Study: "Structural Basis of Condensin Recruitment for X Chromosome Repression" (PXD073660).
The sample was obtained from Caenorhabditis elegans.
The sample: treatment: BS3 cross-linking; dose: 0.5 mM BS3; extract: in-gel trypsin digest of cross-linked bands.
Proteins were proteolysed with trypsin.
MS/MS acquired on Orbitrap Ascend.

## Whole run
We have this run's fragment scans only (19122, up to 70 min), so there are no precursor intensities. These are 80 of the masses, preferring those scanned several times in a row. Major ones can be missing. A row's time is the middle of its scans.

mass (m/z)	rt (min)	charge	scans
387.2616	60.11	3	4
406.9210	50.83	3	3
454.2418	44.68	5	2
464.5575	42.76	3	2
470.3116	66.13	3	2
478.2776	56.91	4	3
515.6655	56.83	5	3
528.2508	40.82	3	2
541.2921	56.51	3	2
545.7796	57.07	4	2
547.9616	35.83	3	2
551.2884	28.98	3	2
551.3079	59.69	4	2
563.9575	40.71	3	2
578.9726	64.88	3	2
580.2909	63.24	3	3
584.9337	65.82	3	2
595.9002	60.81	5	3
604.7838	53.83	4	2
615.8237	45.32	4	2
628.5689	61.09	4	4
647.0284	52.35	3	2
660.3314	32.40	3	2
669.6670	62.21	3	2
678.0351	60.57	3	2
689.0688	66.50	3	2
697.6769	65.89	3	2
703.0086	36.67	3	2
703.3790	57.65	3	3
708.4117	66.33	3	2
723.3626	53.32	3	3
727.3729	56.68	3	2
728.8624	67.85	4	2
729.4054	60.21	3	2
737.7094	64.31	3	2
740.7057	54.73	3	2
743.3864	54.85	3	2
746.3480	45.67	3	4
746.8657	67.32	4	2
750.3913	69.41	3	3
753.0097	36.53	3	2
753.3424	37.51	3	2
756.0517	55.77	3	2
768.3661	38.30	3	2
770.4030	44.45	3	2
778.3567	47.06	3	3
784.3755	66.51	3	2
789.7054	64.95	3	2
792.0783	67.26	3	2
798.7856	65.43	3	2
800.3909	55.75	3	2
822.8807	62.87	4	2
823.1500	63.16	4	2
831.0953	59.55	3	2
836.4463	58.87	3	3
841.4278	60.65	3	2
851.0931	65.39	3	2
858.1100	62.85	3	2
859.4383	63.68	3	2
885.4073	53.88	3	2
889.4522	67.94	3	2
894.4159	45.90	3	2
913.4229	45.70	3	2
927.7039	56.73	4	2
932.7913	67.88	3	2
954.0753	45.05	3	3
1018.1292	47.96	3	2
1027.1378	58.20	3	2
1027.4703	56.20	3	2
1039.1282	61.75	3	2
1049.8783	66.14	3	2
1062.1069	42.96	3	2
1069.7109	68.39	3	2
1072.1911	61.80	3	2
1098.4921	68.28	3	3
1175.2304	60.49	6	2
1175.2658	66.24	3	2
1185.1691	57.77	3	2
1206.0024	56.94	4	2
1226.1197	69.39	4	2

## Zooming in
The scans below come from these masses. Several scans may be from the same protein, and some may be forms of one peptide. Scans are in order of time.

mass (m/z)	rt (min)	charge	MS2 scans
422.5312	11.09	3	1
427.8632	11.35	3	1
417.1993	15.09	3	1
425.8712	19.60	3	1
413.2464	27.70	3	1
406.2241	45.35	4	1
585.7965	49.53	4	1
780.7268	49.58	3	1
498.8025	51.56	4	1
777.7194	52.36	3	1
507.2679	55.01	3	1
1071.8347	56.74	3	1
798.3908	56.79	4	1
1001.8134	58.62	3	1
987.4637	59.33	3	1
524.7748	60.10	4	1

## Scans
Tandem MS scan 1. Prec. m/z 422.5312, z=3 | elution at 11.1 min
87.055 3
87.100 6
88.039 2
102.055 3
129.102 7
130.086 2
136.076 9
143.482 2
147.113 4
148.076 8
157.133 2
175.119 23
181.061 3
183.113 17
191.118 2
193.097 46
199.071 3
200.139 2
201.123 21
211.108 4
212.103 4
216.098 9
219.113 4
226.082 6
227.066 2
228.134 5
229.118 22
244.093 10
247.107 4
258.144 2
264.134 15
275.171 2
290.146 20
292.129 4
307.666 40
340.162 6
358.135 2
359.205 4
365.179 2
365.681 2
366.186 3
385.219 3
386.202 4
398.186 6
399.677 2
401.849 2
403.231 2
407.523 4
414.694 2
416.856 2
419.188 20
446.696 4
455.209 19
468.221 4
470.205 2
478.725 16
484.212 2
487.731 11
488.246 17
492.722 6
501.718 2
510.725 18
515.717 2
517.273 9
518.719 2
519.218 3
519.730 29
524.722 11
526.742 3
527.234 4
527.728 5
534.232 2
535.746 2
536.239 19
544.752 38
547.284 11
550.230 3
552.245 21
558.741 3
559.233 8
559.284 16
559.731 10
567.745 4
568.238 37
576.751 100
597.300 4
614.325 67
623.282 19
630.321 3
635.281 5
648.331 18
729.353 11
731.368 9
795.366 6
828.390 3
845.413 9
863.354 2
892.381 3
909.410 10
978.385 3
Fragment ions:
ion	m/z
y1+	175.119
y2+	290.146
y3+	419.188
y4+	547.284
y5+	648.331
y6+	795.366
y6++	398.186
y7+	909.410
y7++	455.209
y8++	519.730
y9++	576.751
b2+	228.134
y5-H2O+	630.321
y6-CH4SO+	731.368
y6-CH4SO++	366.186
y7-CH4SO+	845.413
y7-NH3+	892.381
y7-NH3++	446.696
y8-CH4SO++	487.731
y8-H2O++	510.725
y9-CH4SO++	544.752
y9-H2O++	567.745
y9-NH3++	568.238
b2-NH3+	211.108
a2+	200.139
precursor-NH3+++	416.856
internal-NEN	358.135
imm. N	87.055
imm. D	88.039
imm. E	102.055
Candidate: INENM(ox)TKEDR [0.99]
Protein: Condensin complex subunit capg-1 (capg-1, G5EFJ4)

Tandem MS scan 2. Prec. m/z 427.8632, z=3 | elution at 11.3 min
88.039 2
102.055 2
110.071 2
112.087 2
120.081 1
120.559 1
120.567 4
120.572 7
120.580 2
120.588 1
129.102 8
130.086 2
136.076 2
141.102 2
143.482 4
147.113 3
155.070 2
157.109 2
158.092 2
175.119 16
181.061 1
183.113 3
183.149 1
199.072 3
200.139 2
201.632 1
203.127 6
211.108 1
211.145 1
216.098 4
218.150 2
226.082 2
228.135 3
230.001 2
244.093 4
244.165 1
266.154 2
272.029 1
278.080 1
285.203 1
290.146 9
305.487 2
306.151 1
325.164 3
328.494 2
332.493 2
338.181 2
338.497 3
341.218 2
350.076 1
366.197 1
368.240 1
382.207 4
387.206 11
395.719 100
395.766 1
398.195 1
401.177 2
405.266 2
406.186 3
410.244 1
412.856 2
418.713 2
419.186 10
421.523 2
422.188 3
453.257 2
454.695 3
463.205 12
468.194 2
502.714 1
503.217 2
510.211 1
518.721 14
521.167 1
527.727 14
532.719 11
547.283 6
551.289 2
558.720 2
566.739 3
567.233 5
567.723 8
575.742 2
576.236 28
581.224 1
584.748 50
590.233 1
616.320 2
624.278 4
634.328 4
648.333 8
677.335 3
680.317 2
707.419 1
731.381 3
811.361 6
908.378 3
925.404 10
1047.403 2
Compared with scan 1, the neutral mass is about 16.00 Da heavier. The peaks in common include that scan's b2+, y1+, y2+, y3+, y4+ and y5+. Shifted by that mass, divided by the ion's charge: scan 1's y6+ to 811.361, y6++ to 406.186, y7+ to 925.404, y7++ to 463.205, y8++ to 527.727.
Fragment ions:
ion	m/z
y1+	175.119
y2+	290.146
y3+	419.186
y4+	547.283
y5+	648.333
y6+	811.361
y6++	406.186
y7+	925.404
y7++	463.205
y8++	527.727
y9++	584.748
b2+	228.135
y1-H2O+	157.109
y1-NH3+	158.092
y3-H2O+	401.177
y7-NH3+	908.378
y7-NH3++	454.695
y8-H2O++	518.721
y9-H2O++	575.742
y9-NH3++	576.236
b2-NH3+	211.108
a2+	200.139
precursor-NH3+++	422.188
internal-NE-CO	216.098
internal-NE-H2O	226.082
internal-NE	244.093
internal-NM(diox)	278.080
internal-NENM(diox)	521.167
imm. D	88.039
imm. E	102.055
imm. R-NH3	112.087
Candidate: INENM(diox)TKEDR [0.90]
Protein: Condensin complex subunit capg-1 (capg-1, G5EFJ4)

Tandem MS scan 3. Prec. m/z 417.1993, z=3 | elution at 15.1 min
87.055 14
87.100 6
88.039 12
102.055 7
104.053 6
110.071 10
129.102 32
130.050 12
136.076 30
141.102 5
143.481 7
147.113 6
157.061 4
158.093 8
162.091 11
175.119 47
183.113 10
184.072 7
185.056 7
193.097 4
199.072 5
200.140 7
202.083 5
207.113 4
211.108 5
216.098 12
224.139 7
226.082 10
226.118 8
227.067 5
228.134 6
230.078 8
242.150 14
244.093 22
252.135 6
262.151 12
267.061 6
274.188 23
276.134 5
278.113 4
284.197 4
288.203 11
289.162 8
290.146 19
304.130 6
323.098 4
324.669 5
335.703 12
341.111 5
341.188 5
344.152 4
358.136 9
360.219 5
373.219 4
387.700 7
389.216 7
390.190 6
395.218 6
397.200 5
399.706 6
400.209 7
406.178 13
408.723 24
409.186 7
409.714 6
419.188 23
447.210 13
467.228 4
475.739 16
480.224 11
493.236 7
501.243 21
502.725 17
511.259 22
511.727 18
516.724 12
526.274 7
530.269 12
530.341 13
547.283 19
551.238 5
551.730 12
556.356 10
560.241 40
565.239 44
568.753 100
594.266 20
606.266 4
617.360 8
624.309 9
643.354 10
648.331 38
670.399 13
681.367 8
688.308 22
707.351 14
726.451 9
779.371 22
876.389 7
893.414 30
Relative to scan 1, this peptide measures about 16.00 Da lighter. The peaks in common include scan 1's b2+, y1+, y2+, y3+, y4+ and y5+. Shifted by that mass, divided by the ion's charge: that scan's y6+ to 779.371, y6++ to 390.190, y7+ to 893.414, y7++ to 447.210, y8++ to 511.727.
Fragment ions:
ion	m/z
y1+	175.119
y2+	290.146
y3+	419.188
y4+	547.283
y5+	648.331
y5++	324.669
y6+	779.371
y6++	390.190
y7+	893.414
y7++	447.210
y8++	511.727
y9++	568.753
b2+	228.134
y1-NH3+	158.093
y7-NH3+	876.389
y8-H2O++	502.725
y9-NH3++	560.241
b2-NH3+	211.108
a2+	200.140
internal-NEN	358.136
imm. N	87.055
imm. D	88.039
imm. E	102.055
imm. M	104.053
Candidate: INENMTKEDR [0.99]
Protein: Condensin complex subunit capg-1 (capg-1, G5EFJ4)

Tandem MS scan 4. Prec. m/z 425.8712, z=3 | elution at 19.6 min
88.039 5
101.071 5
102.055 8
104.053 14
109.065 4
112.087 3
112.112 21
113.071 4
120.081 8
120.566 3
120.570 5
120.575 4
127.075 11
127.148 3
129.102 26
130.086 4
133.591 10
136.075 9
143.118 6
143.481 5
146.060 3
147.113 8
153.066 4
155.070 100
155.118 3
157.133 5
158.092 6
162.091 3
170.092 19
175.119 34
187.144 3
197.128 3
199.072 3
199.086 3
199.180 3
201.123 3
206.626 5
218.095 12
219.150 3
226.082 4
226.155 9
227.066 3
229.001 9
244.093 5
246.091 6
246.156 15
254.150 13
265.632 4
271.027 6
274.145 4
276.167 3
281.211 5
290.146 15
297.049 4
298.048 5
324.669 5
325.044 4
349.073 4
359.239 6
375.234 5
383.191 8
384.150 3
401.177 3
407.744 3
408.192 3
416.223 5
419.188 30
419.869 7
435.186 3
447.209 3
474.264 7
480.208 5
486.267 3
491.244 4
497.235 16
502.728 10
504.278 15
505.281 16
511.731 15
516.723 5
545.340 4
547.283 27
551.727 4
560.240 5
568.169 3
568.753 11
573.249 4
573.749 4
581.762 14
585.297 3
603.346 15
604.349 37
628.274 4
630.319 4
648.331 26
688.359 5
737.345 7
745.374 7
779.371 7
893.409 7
Against scan 3, the neutral mass is about 26.02 Da heavier. Recurring here: that scan's y4+, y5+, y5++, y6+, y7+, y7++, y8++ and y9++. Moved by the same mass: scan 3's b2+ to 254.150.
Fragment ions:
ion	m/z
y1+	175.119
y2+	290.146
y3+	419.188
y4+	547.283
y4++	274.145
y5+	648.331
y5++	324.669
y6+	779.371
y7+	893.409
y7++	447.209
y8++	511.731
y9++	568.753
b2+	254.150
b3+	383.191
b4+	497.235
b5+	628.274
y1-NH3+	158.092
y3-H2O+	401.177
y4-NH3++	265.632
y5-H2O+	630.319
y8-H2O++	502.728
y9-NH3++	560.240
b4-NH3+	480.208
a1+	112.112
a2+	226.155
precursor-H2O+++	419.869
imm. D	88.039
imm. E	102.055
imm. M	104.053
imm. R-NH3	112.087
Candidate: (+26)-INENMTKEDR [0.90]
Protein: Condensin complex subunit capg-1 (capg-1, G5EFJ4)

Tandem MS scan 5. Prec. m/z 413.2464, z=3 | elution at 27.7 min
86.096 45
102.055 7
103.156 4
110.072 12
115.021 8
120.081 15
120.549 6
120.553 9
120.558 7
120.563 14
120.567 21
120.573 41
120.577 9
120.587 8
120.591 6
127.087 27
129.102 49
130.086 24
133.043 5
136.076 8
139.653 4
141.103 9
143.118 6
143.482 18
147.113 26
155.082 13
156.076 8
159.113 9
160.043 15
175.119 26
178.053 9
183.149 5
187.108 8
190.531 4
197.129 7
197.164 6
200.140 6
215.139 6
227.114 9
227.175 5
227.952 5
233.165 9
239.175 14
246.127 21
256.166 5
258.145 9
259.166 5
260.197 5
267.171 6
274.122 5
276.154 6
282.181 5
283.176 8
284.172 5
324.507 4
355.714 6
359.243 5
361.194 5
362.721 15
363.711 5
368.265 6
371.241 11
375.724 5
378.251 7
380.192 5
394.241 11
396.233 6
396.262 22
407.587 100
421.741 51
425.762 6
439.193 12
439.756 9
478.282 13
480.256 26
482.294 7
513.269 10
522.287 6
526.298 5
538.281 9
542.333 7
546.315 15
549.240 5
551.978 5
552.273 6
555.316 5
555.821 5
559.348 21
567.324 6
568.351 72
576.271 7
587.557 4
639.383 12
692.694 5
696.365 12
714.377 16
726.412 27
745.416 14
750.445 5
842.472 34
Fragment ions:
ion	m/z
y1+	147.113
y2+	276.154
y6+	745.416
y7+	842.472
y7++	421.741
y8++	478.282
y9++	542.333
y10+++	394.241
b2+	155.082
b3+	283.176
b4+	396.262
b10++	546.315
y1-H2O+	129.102
y1-NH3+	130.086
y2-H2O+	258.145
b4-H2O+	378.251
a2+	127.087
a4+	368.265
internal-LPA	282.181
internal-PALRE	567.324
internal-PALREE	696.365
imm. L/I	86.096
imm. E	102.055
Candidate: GPKLPALREEK [0.90]
Protein: Condensin complex subunit capg-1 (capg-1, G5EFJ4)

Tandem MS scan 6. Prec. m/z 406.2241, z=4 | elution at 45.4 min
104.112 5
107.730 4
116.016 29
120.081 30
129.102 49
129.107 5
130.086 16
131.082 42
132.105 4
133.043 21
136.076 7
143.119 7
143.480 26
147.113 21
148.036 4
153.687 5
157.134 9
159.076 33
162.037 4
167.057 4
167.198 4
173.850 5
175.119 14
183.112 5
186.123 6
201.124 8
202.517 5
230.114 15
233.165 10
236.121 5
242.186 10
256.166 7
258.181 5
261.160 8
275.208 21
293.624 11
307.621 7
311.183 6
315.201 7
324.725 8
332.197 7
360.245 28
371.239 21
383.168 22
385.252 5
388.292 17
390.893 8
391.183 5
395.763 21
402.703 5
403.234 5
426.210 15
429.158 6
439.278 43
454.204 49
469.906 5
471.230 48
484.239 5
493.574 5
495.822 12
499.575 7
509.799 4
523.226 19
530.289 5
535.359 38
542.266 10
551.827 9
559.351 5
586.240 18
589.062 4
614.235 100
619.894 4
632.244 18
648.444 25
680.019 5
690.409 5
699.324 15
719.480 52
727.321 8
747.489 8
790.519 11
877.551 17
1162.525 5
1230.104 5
Fragment ions:
ion	m/z
y1+	147.113
y2+	275.208
y3+	388.292
y4+	535.359
y5+	648.444
y5++	324.725
y6+	719.480
y6++	360.245
y7+	790.519
y7++	395.763
y8+	877.551
y8++	439.278
y9++	495.822
b5+	632.244
y1-H2O+	129.102
y1-NH3+	130.086
y2-NH3+	258.181
b3-H2O+	383.168
b4-H2O+	454.204
b5-H2O+	614.235
b5-H2O++	307.621
b6-H2O+	727.321
internal-SA-CO	131.082
internal-SA	159.076
internal-IS-H2O	183.112
internal-IS	201.124
internal-SAA	230.114
internal-LF-CO	233.165
internal-IK	242.186
internal-AAL	256.166
internal-LF	261.160
internal-ALF	332.197
internal-AALF	403.234
imm. F	120.081
imm. C(cam)	133.043
Candidate: EDRAC(cam)ISAALFIKK [0.99]
Protein: Condensin complex subunit capg-1 (capg-1, G5EFJ4)

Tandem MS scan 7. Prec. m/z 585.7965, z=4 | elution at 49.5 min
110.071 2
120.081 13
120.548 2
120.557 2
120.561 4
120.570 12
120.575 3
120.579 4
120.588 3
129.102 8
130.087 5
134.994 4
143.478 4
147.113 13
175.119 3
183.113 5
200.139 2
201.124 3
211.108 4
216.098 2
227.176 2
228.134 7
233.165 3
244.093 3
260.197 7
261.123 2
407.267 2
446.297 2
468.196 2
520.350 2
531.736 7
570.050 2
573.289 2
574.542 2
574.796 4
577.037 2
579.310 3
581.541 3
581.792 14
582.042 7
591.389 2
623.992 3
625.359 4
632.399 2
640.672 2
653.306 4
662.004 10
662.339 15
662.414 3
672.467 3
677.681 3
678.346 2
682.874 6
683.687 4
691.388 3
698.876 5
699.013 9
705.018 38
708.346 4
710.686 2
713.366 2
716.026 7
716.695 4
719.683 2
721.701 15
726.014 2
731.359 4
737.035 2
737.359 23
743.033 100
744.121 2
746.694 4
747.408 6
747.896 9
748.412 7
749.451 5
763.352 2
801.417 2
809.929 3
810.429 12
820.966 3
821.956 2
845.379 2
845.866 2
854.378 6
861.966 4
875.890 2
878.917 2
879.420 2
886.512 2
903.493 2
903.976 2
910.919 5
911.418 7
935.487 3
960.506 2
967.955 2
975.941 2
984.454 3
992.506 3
Compared with scan 1, this peptide measures about 1074.59 Da heavier. The peaks in common include that scan's b2+. Shifted by that mass, divided by the ion's charge: that scan's y6++ to 935.487 (y16++ here), y7++ to 992.506 (y17++ here).
Fragment ions:
ion	m/z
y1+	147.113
y2+	260.197
y3+	407.267
y4+	520.350
y5+	591.389
y7+	749.451
y11++	625.359
y12++	682.874
y15++	861.966
y16++	935.487
y16+++	623.992
y17++	992.506
y17+++	662.004
y18+++	705.018
y19+++	743.033
b2+	228.134
b16++	910.919
y1-H2O+	129.102
y1-NH3+	130.087
y17-CH4SO++	960.506
b2-NH3+	211.108
a2+	200.139
precursor-NH3++++	581.541
internal-IS-H2O	183.113
internal-IS	201.124
internal-NE-CO	216.098
internal-NE	244.093
imm. F	120.081
y17+++ M+1	662.339
b16++ M+1	911.418
Candidate: INENM(ox)TKEDRAC(cam)ISAALFIK [0.99]
Protein: Condensin complex subunit capg-1 (capg-1, G5EFJ4)

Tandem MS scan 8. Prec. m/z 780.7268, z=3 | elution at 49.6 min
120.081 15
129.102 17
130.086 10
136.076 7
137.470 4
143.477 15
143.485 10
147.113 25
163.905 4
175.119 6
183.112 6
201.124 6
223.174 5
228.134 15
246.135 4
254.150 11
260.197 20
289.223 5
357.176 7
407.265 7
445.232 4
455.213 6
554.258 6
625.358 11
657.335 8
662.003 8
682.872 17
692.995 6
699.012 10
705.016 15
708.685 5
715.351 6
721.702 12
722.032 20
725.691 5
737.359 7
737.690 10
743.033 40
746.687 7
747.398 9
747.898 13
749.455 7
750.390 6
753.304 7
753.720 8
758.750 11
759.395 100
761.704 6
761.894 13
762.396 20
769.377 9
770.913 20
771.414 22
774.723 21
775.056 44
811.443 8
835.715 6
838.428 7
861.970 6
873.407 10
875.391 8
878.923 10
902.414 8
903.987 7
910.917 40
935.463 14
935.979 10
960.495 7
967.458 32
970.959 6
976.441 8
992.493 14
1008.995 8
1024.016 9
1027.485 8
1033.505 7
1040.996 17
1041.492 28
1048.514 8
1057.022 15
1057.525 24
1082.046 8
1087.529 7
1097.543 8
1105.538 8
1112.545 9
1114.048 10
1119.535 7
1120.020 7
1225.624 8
The same neutral mass as scan 7, in a different charge state and at about the same time. Recurring here: that scan's y7+, y11++, y12++, y15++, y17++, y17+++, y18+++ and y19+++.
Fragment ions:
ion	m/z
y1+	147.113
y2+	260.197
y3+	407.265
y7+	749.455
y11++	625.358
y12++	682.872
y13++	747.398
y14++	811.443
y15++	861.970
y17++	992.493
y17+++	662.003
y18++	1057.022
y18+++	705.016
y19++	1114.048
y19+++	743.033
b2+	228.134
b3+	357.176
b8+	976.441
b15++	875.391
b16++	910.917
b17++	967.458
b18++	1040.996
b19++	1097.543
y1-H2O+	129.102
y1-NH3+	130.086
y18-NH3++	1048.514
y19-CH4SO++	1082.046
y19-NH3++	1105.538
b5-CH4SO+	554.258
b16-NH3++	902.414
precursor-CH4SO+++	759.395
precursor-H2O+++	774.723
precursor-NH3+++	775.056
imm. F	120.081
y13++ M+1	747.898
b18++ M+1	1041.492
y18++ M+1	1057.525
Candidate: INENM(ox)TKEDRAC(cam)ISAALFIK [0.99]
Protein: Condensin complex subunit capg-1 (capg-1, G5EFJ4)

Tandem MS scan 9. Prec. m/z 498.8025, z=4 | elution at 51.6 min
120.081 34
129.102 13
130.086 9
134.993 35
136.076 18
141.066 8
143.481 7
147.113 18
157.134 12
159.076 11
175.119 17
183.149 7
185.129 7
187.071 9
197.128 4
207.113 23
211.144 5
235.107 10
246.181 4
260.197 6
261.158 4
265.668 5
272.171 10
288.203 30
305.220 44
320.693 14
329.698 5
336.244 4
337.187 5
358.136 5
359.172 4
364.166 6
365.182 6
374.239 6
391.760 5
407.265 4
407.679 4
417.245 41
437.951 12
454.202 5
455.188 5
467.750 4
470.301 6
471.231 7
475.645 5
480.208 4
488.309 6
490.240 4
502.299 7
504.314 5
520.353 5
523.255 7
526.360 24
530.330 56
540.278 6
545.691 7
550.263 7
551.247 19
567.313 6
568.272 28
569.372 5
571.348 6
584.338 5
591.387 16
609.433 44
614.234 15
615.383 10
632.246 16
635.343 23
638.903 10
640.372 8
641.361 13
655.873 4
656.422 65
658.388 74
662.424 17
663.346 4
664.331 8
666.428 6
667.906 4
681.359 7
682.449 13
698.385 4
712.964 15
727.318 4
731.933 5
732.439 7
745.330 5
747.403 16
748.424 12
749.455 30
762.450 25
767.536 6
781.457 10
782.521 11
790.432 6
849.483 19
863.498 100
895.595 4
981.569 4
Fragment ions: -
Candidate: unassigned

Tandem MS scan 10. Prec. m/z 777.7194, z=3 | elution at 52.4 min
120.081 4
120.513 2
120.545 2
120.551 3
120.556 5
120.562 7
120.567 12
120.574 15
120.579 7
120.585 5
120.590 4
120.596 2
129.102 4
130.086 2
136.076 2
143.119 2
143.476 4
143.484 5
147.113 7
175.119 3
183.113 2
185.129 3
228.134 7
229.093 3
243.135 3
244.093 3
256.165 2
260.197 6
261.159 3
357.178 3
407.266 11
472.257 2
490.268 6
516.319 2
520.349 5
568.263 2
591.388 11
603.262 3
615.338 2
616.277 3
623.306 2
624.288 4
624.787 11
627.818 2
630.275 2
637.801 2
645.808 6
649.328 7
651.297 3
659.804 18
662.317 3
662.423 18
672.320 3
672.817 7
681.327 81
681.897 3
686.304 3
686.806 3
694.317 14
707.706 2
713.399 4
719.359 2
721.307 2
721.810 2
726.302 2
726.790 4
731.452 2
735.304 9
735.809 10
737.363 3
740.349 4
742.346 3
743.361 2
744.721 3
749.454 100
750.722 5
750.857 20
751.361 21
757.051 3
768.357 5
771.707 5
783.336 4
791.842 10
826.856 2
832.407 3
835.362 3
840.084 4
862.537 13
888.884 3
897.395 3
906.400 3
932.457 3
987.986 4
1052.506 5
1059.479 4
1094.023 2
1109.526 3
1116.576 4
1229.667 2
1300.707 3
Relative to scan 7, the neutral mass is about 9.02 Da lighter. The peaks in common include that scan's b2+, y1+, y2+, y3+, y4+, y5+ and y7+. Shifted by that mass, divided by the ion's charge: scan 7's b16++ to 906.400, y17++ to 987.986.
Fragment ions:
ion	m/z
y1+	147.113
y2+	260.197
y3+	407.266
y4+	520.349
y5+	591.388
y6+	662.423
y7+	749.454
y8+	862.537
y17++	987.986
y18++	1052.506
y19++	1109.526
b2+	228.134
b3+	357.178
b10++	624.288
b11++	659.804
b12++	735.304
b13++	791.842
b14++	835.362
b16++	906.400
y1-H2O+	129.102
y1-NH3+	130.086
y7-H2O+	731.452
b11-NH3++	651.297
b12-H2O++	726.302
b12-NH3++	726.790
b13-NH3++	783.336
b14-NH3++	826.856
b16-H2O++	897.395
precursor-H2O+++	771.707
internal-AL	185.129
internal-NE	244.093
internal-AAL	256.165
internal-LF	261.159
imm. F	120.081
b12++ M+1	735.809
Candidate: INENM(ox)TKEDRAC(triox)ISAALFIK [0.90]
Protein: Condensin complex subunit capg-1 (capg-1, G5EFJ4)

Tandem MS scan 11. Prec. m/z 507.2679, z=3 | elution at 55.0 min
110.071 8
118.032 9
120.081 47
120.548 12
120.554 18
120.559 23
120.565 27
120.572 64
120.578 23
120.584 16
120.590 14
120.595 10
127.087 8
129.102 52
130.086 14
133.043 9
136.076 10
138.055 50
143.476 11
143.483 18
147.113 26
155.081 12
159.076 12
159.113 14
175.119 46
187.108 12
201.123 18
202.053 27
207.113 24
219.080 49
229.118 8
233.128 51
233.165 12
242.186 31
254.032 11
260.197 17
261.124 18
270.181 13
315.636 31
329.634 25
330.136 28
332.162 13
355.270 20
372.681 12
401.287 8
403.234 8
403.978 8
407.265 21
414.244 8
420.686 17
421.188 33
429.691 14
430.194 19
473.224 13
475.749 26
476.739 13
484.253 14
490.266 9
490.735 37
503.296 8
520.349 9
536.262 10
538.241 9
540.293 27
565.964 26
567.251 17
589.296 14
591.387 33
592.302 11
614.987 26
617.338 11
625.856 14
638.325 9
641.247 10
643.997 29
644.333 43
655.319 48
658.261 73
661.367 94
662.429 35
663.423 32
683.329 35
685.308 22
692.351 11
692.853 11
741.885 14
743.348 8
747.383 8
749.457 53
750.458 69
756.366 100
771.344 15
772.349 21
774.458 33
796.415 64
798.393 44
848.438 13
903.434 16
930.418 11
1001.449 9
Relative to scan 7, this peptide measures about 820.38 Da lighter. Recurring here: scan 7's y1+, y2+, y3+, y4+, y5+ and y7+.
Fragment ions:
ion	m/z
y1+	147.113
y2+	260.197
y3+	407.265
y4+	520.349
y5+	591.387
y6+	662.429
y7+	749.457
b5+	658.261
b5++	329.634
b6+	771.344
b7++	429.691
y1-H2O+	129.102
y1-NH3+	130.086
y2-H2O+	242.186
b7-H2O++	420.686
a6+	743.348
imm. F	120.081
imm. C(cam)	133.043
Candidate: (+26)-EDRAC(cam)ISAALFIK [0.60]; other [0.40]
Protein: Condensin complex subunit capg-1 (capg-1, G5EFJ4), if the peptide is right

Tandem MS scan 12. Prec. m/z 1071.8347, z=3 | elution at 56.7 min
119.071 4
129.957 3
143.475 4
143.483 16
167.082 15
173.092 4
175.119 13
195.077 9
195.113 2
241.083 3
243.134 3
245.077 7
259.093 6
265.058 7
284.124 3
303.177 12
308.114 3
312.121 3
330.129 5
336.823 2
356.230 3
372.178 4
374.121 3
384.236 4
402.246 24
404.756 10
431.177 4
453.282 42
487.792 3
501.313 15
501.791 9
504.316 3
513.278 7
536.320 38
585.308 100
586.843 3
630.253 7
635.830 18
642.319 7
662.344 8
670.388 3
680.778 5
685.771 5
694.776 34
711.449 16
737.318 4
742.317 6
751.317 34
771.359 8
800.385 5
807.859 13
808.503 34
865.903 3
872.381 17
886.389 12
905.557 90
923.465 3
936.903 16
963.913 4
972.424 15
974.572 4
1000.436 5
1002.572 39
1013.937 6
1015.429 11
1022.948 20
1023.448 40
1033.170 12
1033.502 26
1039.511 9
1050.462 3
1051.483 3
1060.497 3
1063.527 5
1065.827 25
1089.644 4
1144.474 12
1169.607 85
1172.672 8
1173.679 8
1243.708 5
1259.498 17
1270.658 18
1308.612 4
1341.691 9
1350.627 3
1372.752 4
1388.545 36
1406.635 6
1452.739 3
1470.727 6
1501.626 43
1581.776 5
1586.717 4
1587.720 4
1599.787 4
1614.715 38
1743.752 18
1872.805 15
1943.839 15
Fragment ions:
ion	m/z
y1+	175.119
y2+	303.177
y3+	402.246
y4+	501.313
y6+	711.449
y6++	356.230
y7+	808.503
y7++	404.756
y8+	905.557
y8++	453.282
y10+	1169.607
y10++	585.308
y11+	1270.658
y11++	635.830
y12+	1341.691
y13+	1470.727
y14+	1599.787
y14++	800.385
b3+	384.236
b4+	513.278
b5+	642.319
b6+	771.359
b7+	886.389
b8+	1015.429
b9+	1144.474
b10+	1259.498
b10++	630.253
b11+	1388.545
b11++	694.776
b12+	1501.626
b12++	751.317
b13+	1614.715
b13++	807.859
b14+	1743.752
b14++	872.381
b15+	1872.805
b15++	936.903
b16+	1943.839
b16++	972.424
b17++	1022.948
b24++	1406.635
y9-H3PO4+	974.572
y9-H3PO4++	487.792
y10-H3PO4++	536.320
y11-H3PO4+	1172.672
y11-H3PO4++	586.843
y12-H3PO4+	1243.708
y12-H2O++	662.344
y13-H3PO4+	1372.752
y14-H2O+	1581.776
b11-H2O++	685.771
b12-H2O++	742.317
b16-NH3++	963.913
b17-H2O++	1013.937
a13+	1586.717
precursor-H2O+++	1065.827
internal-AT	173.092
internal-PP	195.113
internal-EE-H2O	241.083
internal-EL	243.134
internal-ED	245.077
internal-EE	259.093
internal-PS(ph)	265.058
internal-EEA-H2O	312.121
internal-EEA	330.129
internal-IEE	372.178
internal-EED	374.121
internal-EEAT	431.177
internal-PPPIV	504.316
b17++ M+1	1023.448
y11-H3PO4+ M+1	1173.679
a13+ M+1	1587.720
Candidate: RQVEEEDEEDELIEEATPS(ph)PPPIVVQR [0.99]
Protein: Chromosome condensation protein dpy-27 (dpy-27, P48996)

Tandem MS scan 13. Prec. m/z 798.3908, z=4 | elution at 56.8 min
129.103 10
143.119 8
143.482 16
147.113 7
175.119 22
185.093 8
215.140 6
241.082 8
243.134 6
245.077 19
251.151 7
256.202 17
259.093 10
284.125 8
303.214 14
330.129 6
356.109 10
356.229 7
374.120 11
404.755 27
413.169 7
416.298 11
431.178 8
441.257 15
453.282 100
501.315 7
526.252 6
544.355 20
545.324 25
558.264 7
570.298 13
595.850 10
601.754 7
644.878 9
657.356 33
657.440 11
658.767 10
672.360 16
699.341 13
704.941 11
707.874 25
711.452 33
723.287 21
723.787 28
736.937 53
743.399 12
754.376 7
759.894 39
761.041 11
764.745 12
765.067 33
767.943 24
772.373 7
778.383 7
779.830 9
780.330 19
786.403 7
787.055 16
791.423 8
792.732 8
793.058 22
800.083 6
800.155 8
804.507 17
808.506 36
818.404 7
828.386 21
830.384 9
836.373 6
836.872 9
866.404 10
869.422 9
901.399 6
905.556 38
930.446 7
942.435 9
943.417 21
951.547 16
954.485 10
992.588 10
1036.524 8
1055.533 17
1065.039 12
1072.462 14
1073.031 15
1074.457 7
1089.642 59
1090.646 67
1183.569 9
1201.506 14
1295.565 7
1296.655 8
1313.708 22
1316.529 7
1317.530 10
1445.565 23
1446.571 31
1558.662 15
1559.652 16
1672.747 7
Fragment ions:
ion	m/z
y1+	175.119
y4+	501.315
y6+	711.452
y6++	356.229
y7+	808.506
y7++	404.755
y8+	905.556
y8++	453.282
y9+	992.588
y10+	1089.642
y10++	545.324
y11++	595.850
b3+	441.257
b4+	570.298
b5+	699.341
b6+	828.386
b7+	943.417
b8+	1072.462
b9+	1201.506
b10+	1316.529
b10++	658.767
b11+	1445.565
b11++	723.287
b12+	1558.662
b12++	779.830
b13++	836.373
internal-EEA	330.129
internal-EED-H2O	356.109
internal-EED	374.120
internal-EEAT	431.178
b11++ M+1	723.787
b13++ M+1	836.872
y10+ M+1	1090.646
b10+ M+1	1317.530
b11+ M+1	1446.571
b12+ M+1	1559.652
Candidate: (cam)-RQVEEEDEEDELIEEATPSPPPIVVQR [0.40]; RQVE(cam)EEDEEDELIEEATPSPPPIVVQR [0.05]; other [0.55]
The site of the modification is ambiguous.
Protein: Chromosome condensation protein dpy-27 (dpy-27, P48996), if the peptide is right

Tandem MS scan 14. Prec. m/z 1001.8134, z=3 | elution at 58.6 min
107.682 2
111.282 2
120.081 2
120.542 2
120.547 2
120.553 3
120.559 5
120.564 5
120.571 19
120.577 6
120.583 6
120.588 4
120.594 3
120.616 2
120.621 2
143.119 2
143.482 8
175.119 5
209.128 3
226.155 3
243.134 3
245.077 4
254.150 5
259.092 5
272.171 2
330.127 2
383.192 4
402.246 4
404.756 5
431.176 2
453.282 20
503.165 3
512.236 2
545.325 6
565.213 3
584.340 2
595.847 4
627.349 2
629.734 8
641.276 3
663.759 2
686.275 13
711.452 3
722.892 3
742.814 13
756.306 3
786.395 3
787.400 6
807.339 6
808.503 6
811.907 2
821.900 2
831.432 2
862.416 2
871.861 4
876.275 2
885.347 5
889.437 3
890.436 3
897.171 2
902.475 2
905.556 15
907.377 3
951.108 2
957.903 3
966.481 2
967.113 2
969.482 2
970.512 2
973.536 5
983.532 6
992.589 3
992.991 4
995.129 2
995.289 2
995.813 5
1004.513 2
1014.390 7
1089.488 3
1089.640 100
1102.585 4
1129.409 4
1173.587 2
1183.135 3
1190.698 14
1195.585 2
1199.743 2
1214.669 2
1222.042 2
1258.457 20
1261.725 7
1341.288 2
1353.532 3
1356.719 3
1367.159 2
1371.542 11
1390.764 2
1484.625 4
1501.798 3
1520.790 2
Compared with scan 12, the neutral mass is about 210.06 Da lighter. Shared peaks include scan 12's y1+, y3+, y6+, y7+, y7++, y8+ and y8++.
Fragment ions:
ion	m/z
y1+	175.119
y3+	402.246
y6+	711.452
y7+	808.503
y7++	404.756
y8+	905.556
y8++	453.282
y9+	992.589
y10+	1089.640
y10++	545.325
y11+	1190.698
y11++	595.847
y12+	1261.725
y13+	1390.764
b2+	254.150
b3+	383.192
b4+	512.236
b5+	641.276
b6+	756.306
b7+	885.347
b8+	1014.390
b9+	1129.409
b10+	1258.457
b11+	1371.542
b12+	1484.625
y14-H2O+	1501.798
b11-H2O+	1353.532
a2+	226.155
precursor-H2O+++	995.813
internal-EL	243.134
internal-ED	245.077
internal-EE	259.092
internal-EEA	330.127
internal-EEAT	431.176
internal-EEED	503.165
Candidate: (+26)-QVEEEDEEDELIEEATPSPPPIVVQR [0.90]
Protein: Chromosome condensation protein dpy-27 (dpy-27, P48996)

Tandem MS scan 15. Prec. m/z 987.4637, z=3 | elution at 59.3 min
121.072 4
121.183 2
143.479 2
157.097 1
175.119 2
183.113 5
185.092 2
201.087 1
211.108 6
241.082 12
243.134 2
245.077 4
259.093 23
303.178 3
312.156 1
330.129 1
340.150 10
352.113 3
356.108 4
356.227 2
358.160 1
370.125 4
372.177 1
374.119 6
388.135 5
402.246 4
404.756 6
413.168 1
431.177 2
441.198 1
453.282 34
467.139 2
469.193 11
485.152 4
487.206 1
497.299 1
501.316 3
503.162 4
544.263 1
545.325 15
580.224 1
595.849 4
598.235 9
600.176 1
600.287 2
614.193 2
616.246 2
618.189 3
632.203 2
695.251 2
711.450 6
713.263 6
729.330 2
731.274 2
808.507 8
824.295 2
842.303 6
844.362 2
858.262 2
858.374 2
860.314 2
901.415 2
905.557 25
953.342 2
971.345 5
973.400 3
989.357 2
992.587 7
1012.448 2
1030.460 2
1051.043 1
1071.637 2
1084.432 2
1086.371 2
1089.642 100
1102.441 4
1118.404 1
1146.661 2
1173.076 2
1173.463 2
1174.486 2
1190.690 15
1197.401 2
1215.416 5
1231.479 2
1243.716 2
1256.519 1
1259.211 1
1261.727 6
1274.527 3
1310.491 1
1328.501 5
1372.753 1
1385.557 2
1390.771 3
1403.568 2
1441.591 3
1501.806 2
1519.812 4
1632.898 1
Against scan 14, the neutral mass is about 43.05 Da lighter. Recurring here: that scan's y8++, y9+, y10+, y10++, y11+, y11++, y12+ and y13+. Moved by the same mass: that scan's b2+ to 211.108, b3+ to 340.150, b4+ to 469.193, b5+ to 598.235, b6+ to 713.263.
Fragment ions:
ion	m/z
y1+	175.119
y2+	303.178
y3+	402.246
y4+	501.316
y6+	711.450
y6++	356.227
y7+	808.507
y7++	404.756
y8+	905.557
y8++	453.282
y9+	992.587
y10+	1089.642
y10++	545.325
y11+	1190.690
y11++	595.849
y12+	1261.727
y13+	1390.771
y14+	1519.812
y15+	1632.898
b2+	211.108
b3+	340.150
b4+	469.193
b5+	598.235
b6+	713.263
b7+	842.303
b8+	971.345
b9+	1086.371
b10+	1215.416
b11+	1328.501
b12+	1441.591
y10-H2O+	1071.637
y12-H2O+	1243.716
y13-H2O+	1372.753
y14-H2O+	1501.806
y19-H2O++	1051.043
y21-H2O++	1173.076
b5-H2O+	580.224
b6-H2O+	695.251
b7-H2O+	824.295
b8-H2O+	953.342
b10-H2O+	1197.401
b11-H2O+	1310.491
a2+	183.113
a3+	312.156
a4+	441.198
internal-PS-CO	157.097
internal-PS	185.092
internal-EA	201.087
internal-EE-H2O	241.082
internal-EL	243.134
internal-ED	245.077
internal-EE	259.093
internal-EEA	330.129
internal-EED-H2O	356.108
internal-VEE	358.160
internal-EEE-H2O	370.125
internal-IEE	372.177
internal-EED	374.119
internal-EEE	388.135
internal-EEAT	431.177
internal-VEEE	487.206
internal-EEED	503.162
Candidate: (pyro)-QVEEEDEEDELIEEATPSPPPIVVQR [0.99]
Protein: Chromosome condensation protein dpy-27 (dpy-27, P48996)

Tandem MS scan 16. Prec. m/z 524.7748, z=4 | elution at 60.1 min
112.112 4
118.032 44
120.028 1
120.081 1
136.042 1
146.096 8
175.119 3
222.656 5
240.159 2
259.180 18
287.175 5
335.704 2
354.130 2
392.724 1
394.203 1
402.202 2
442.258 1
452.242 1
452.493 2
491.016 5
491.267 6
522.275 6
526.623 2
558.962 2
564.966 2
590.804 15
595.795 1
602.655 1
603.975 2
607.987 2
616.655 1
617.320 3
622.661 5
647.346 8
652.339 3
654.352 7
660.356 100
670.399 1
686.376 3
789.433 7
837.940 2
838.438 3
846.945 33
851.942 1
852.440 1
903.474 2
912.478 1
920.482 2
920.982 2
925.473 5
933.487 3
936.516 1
Fragment ions: -
Candidate: no reliable match

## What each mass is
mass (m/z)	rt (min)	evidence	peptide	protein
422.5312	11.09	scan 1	INENM(ox)TKEDR	capg-1
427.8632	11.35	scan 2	INENM(diox)TKEDR	capg-1
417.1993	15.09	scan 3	INENMTKEDR	capg-1
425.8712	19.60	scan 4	(+26)-INENMTKEDR	capg-1
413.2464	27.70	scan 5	GPKLPALREEK	capg-1
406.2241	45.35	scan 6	EDRAC(cam)ISAALFIKK	capg-1
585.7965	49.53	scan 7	INENM(ox)TKEDRAC(cam)ISAALFIK	capg-1
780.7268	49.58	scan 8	INENM(ox)TKEDRAC(cam)ISAALFIK	capg-1
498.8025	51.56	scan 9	unassigned	-
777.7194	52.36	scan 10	INENM(ox)TKEDRAC(triox)ISAALFIK	capg-1
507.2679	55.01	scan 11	(+26)-EDRAC(cam)ISAALFIK (uncertain)	capg-1, if the peptide is right
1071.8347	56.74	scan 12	RQVEEEDEEDELIEEATPS(ph)PPPIVVQR	dpy-27
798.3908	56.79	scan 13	(cam)-RQVEEEDEEDELIEEATPSPPPIVVQR (only a guess)	dpy-27, if the peptide is right
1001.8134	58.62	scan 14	(+26)-QVEEEDEEDELIEEATPSPPPIVVQR	dpy-27
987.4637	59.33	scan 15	(pyro)-QVEEEDEEDELIEEATPSPPPIVVQR	dpy-27
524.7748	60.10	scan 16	unassigned	-

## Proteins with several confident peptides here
- Scans 1, 2, 3, 4, 5, 6, 7, 8 and 10: 4 peptides of Condensin complex subunit capg-1 (capg-1, G5EFJ4). These scans cover residues 9-19 and 64-84 of its 1153 residues. Scan 11 may belong here too.
- Scans 12, 14 and 15: 2 peptides of Chromosome condensation protein dpy-27 (dpy-27, P48996). These scans cover residues 1436-1462 of its 1469 residues. Scan 13 may belong here too.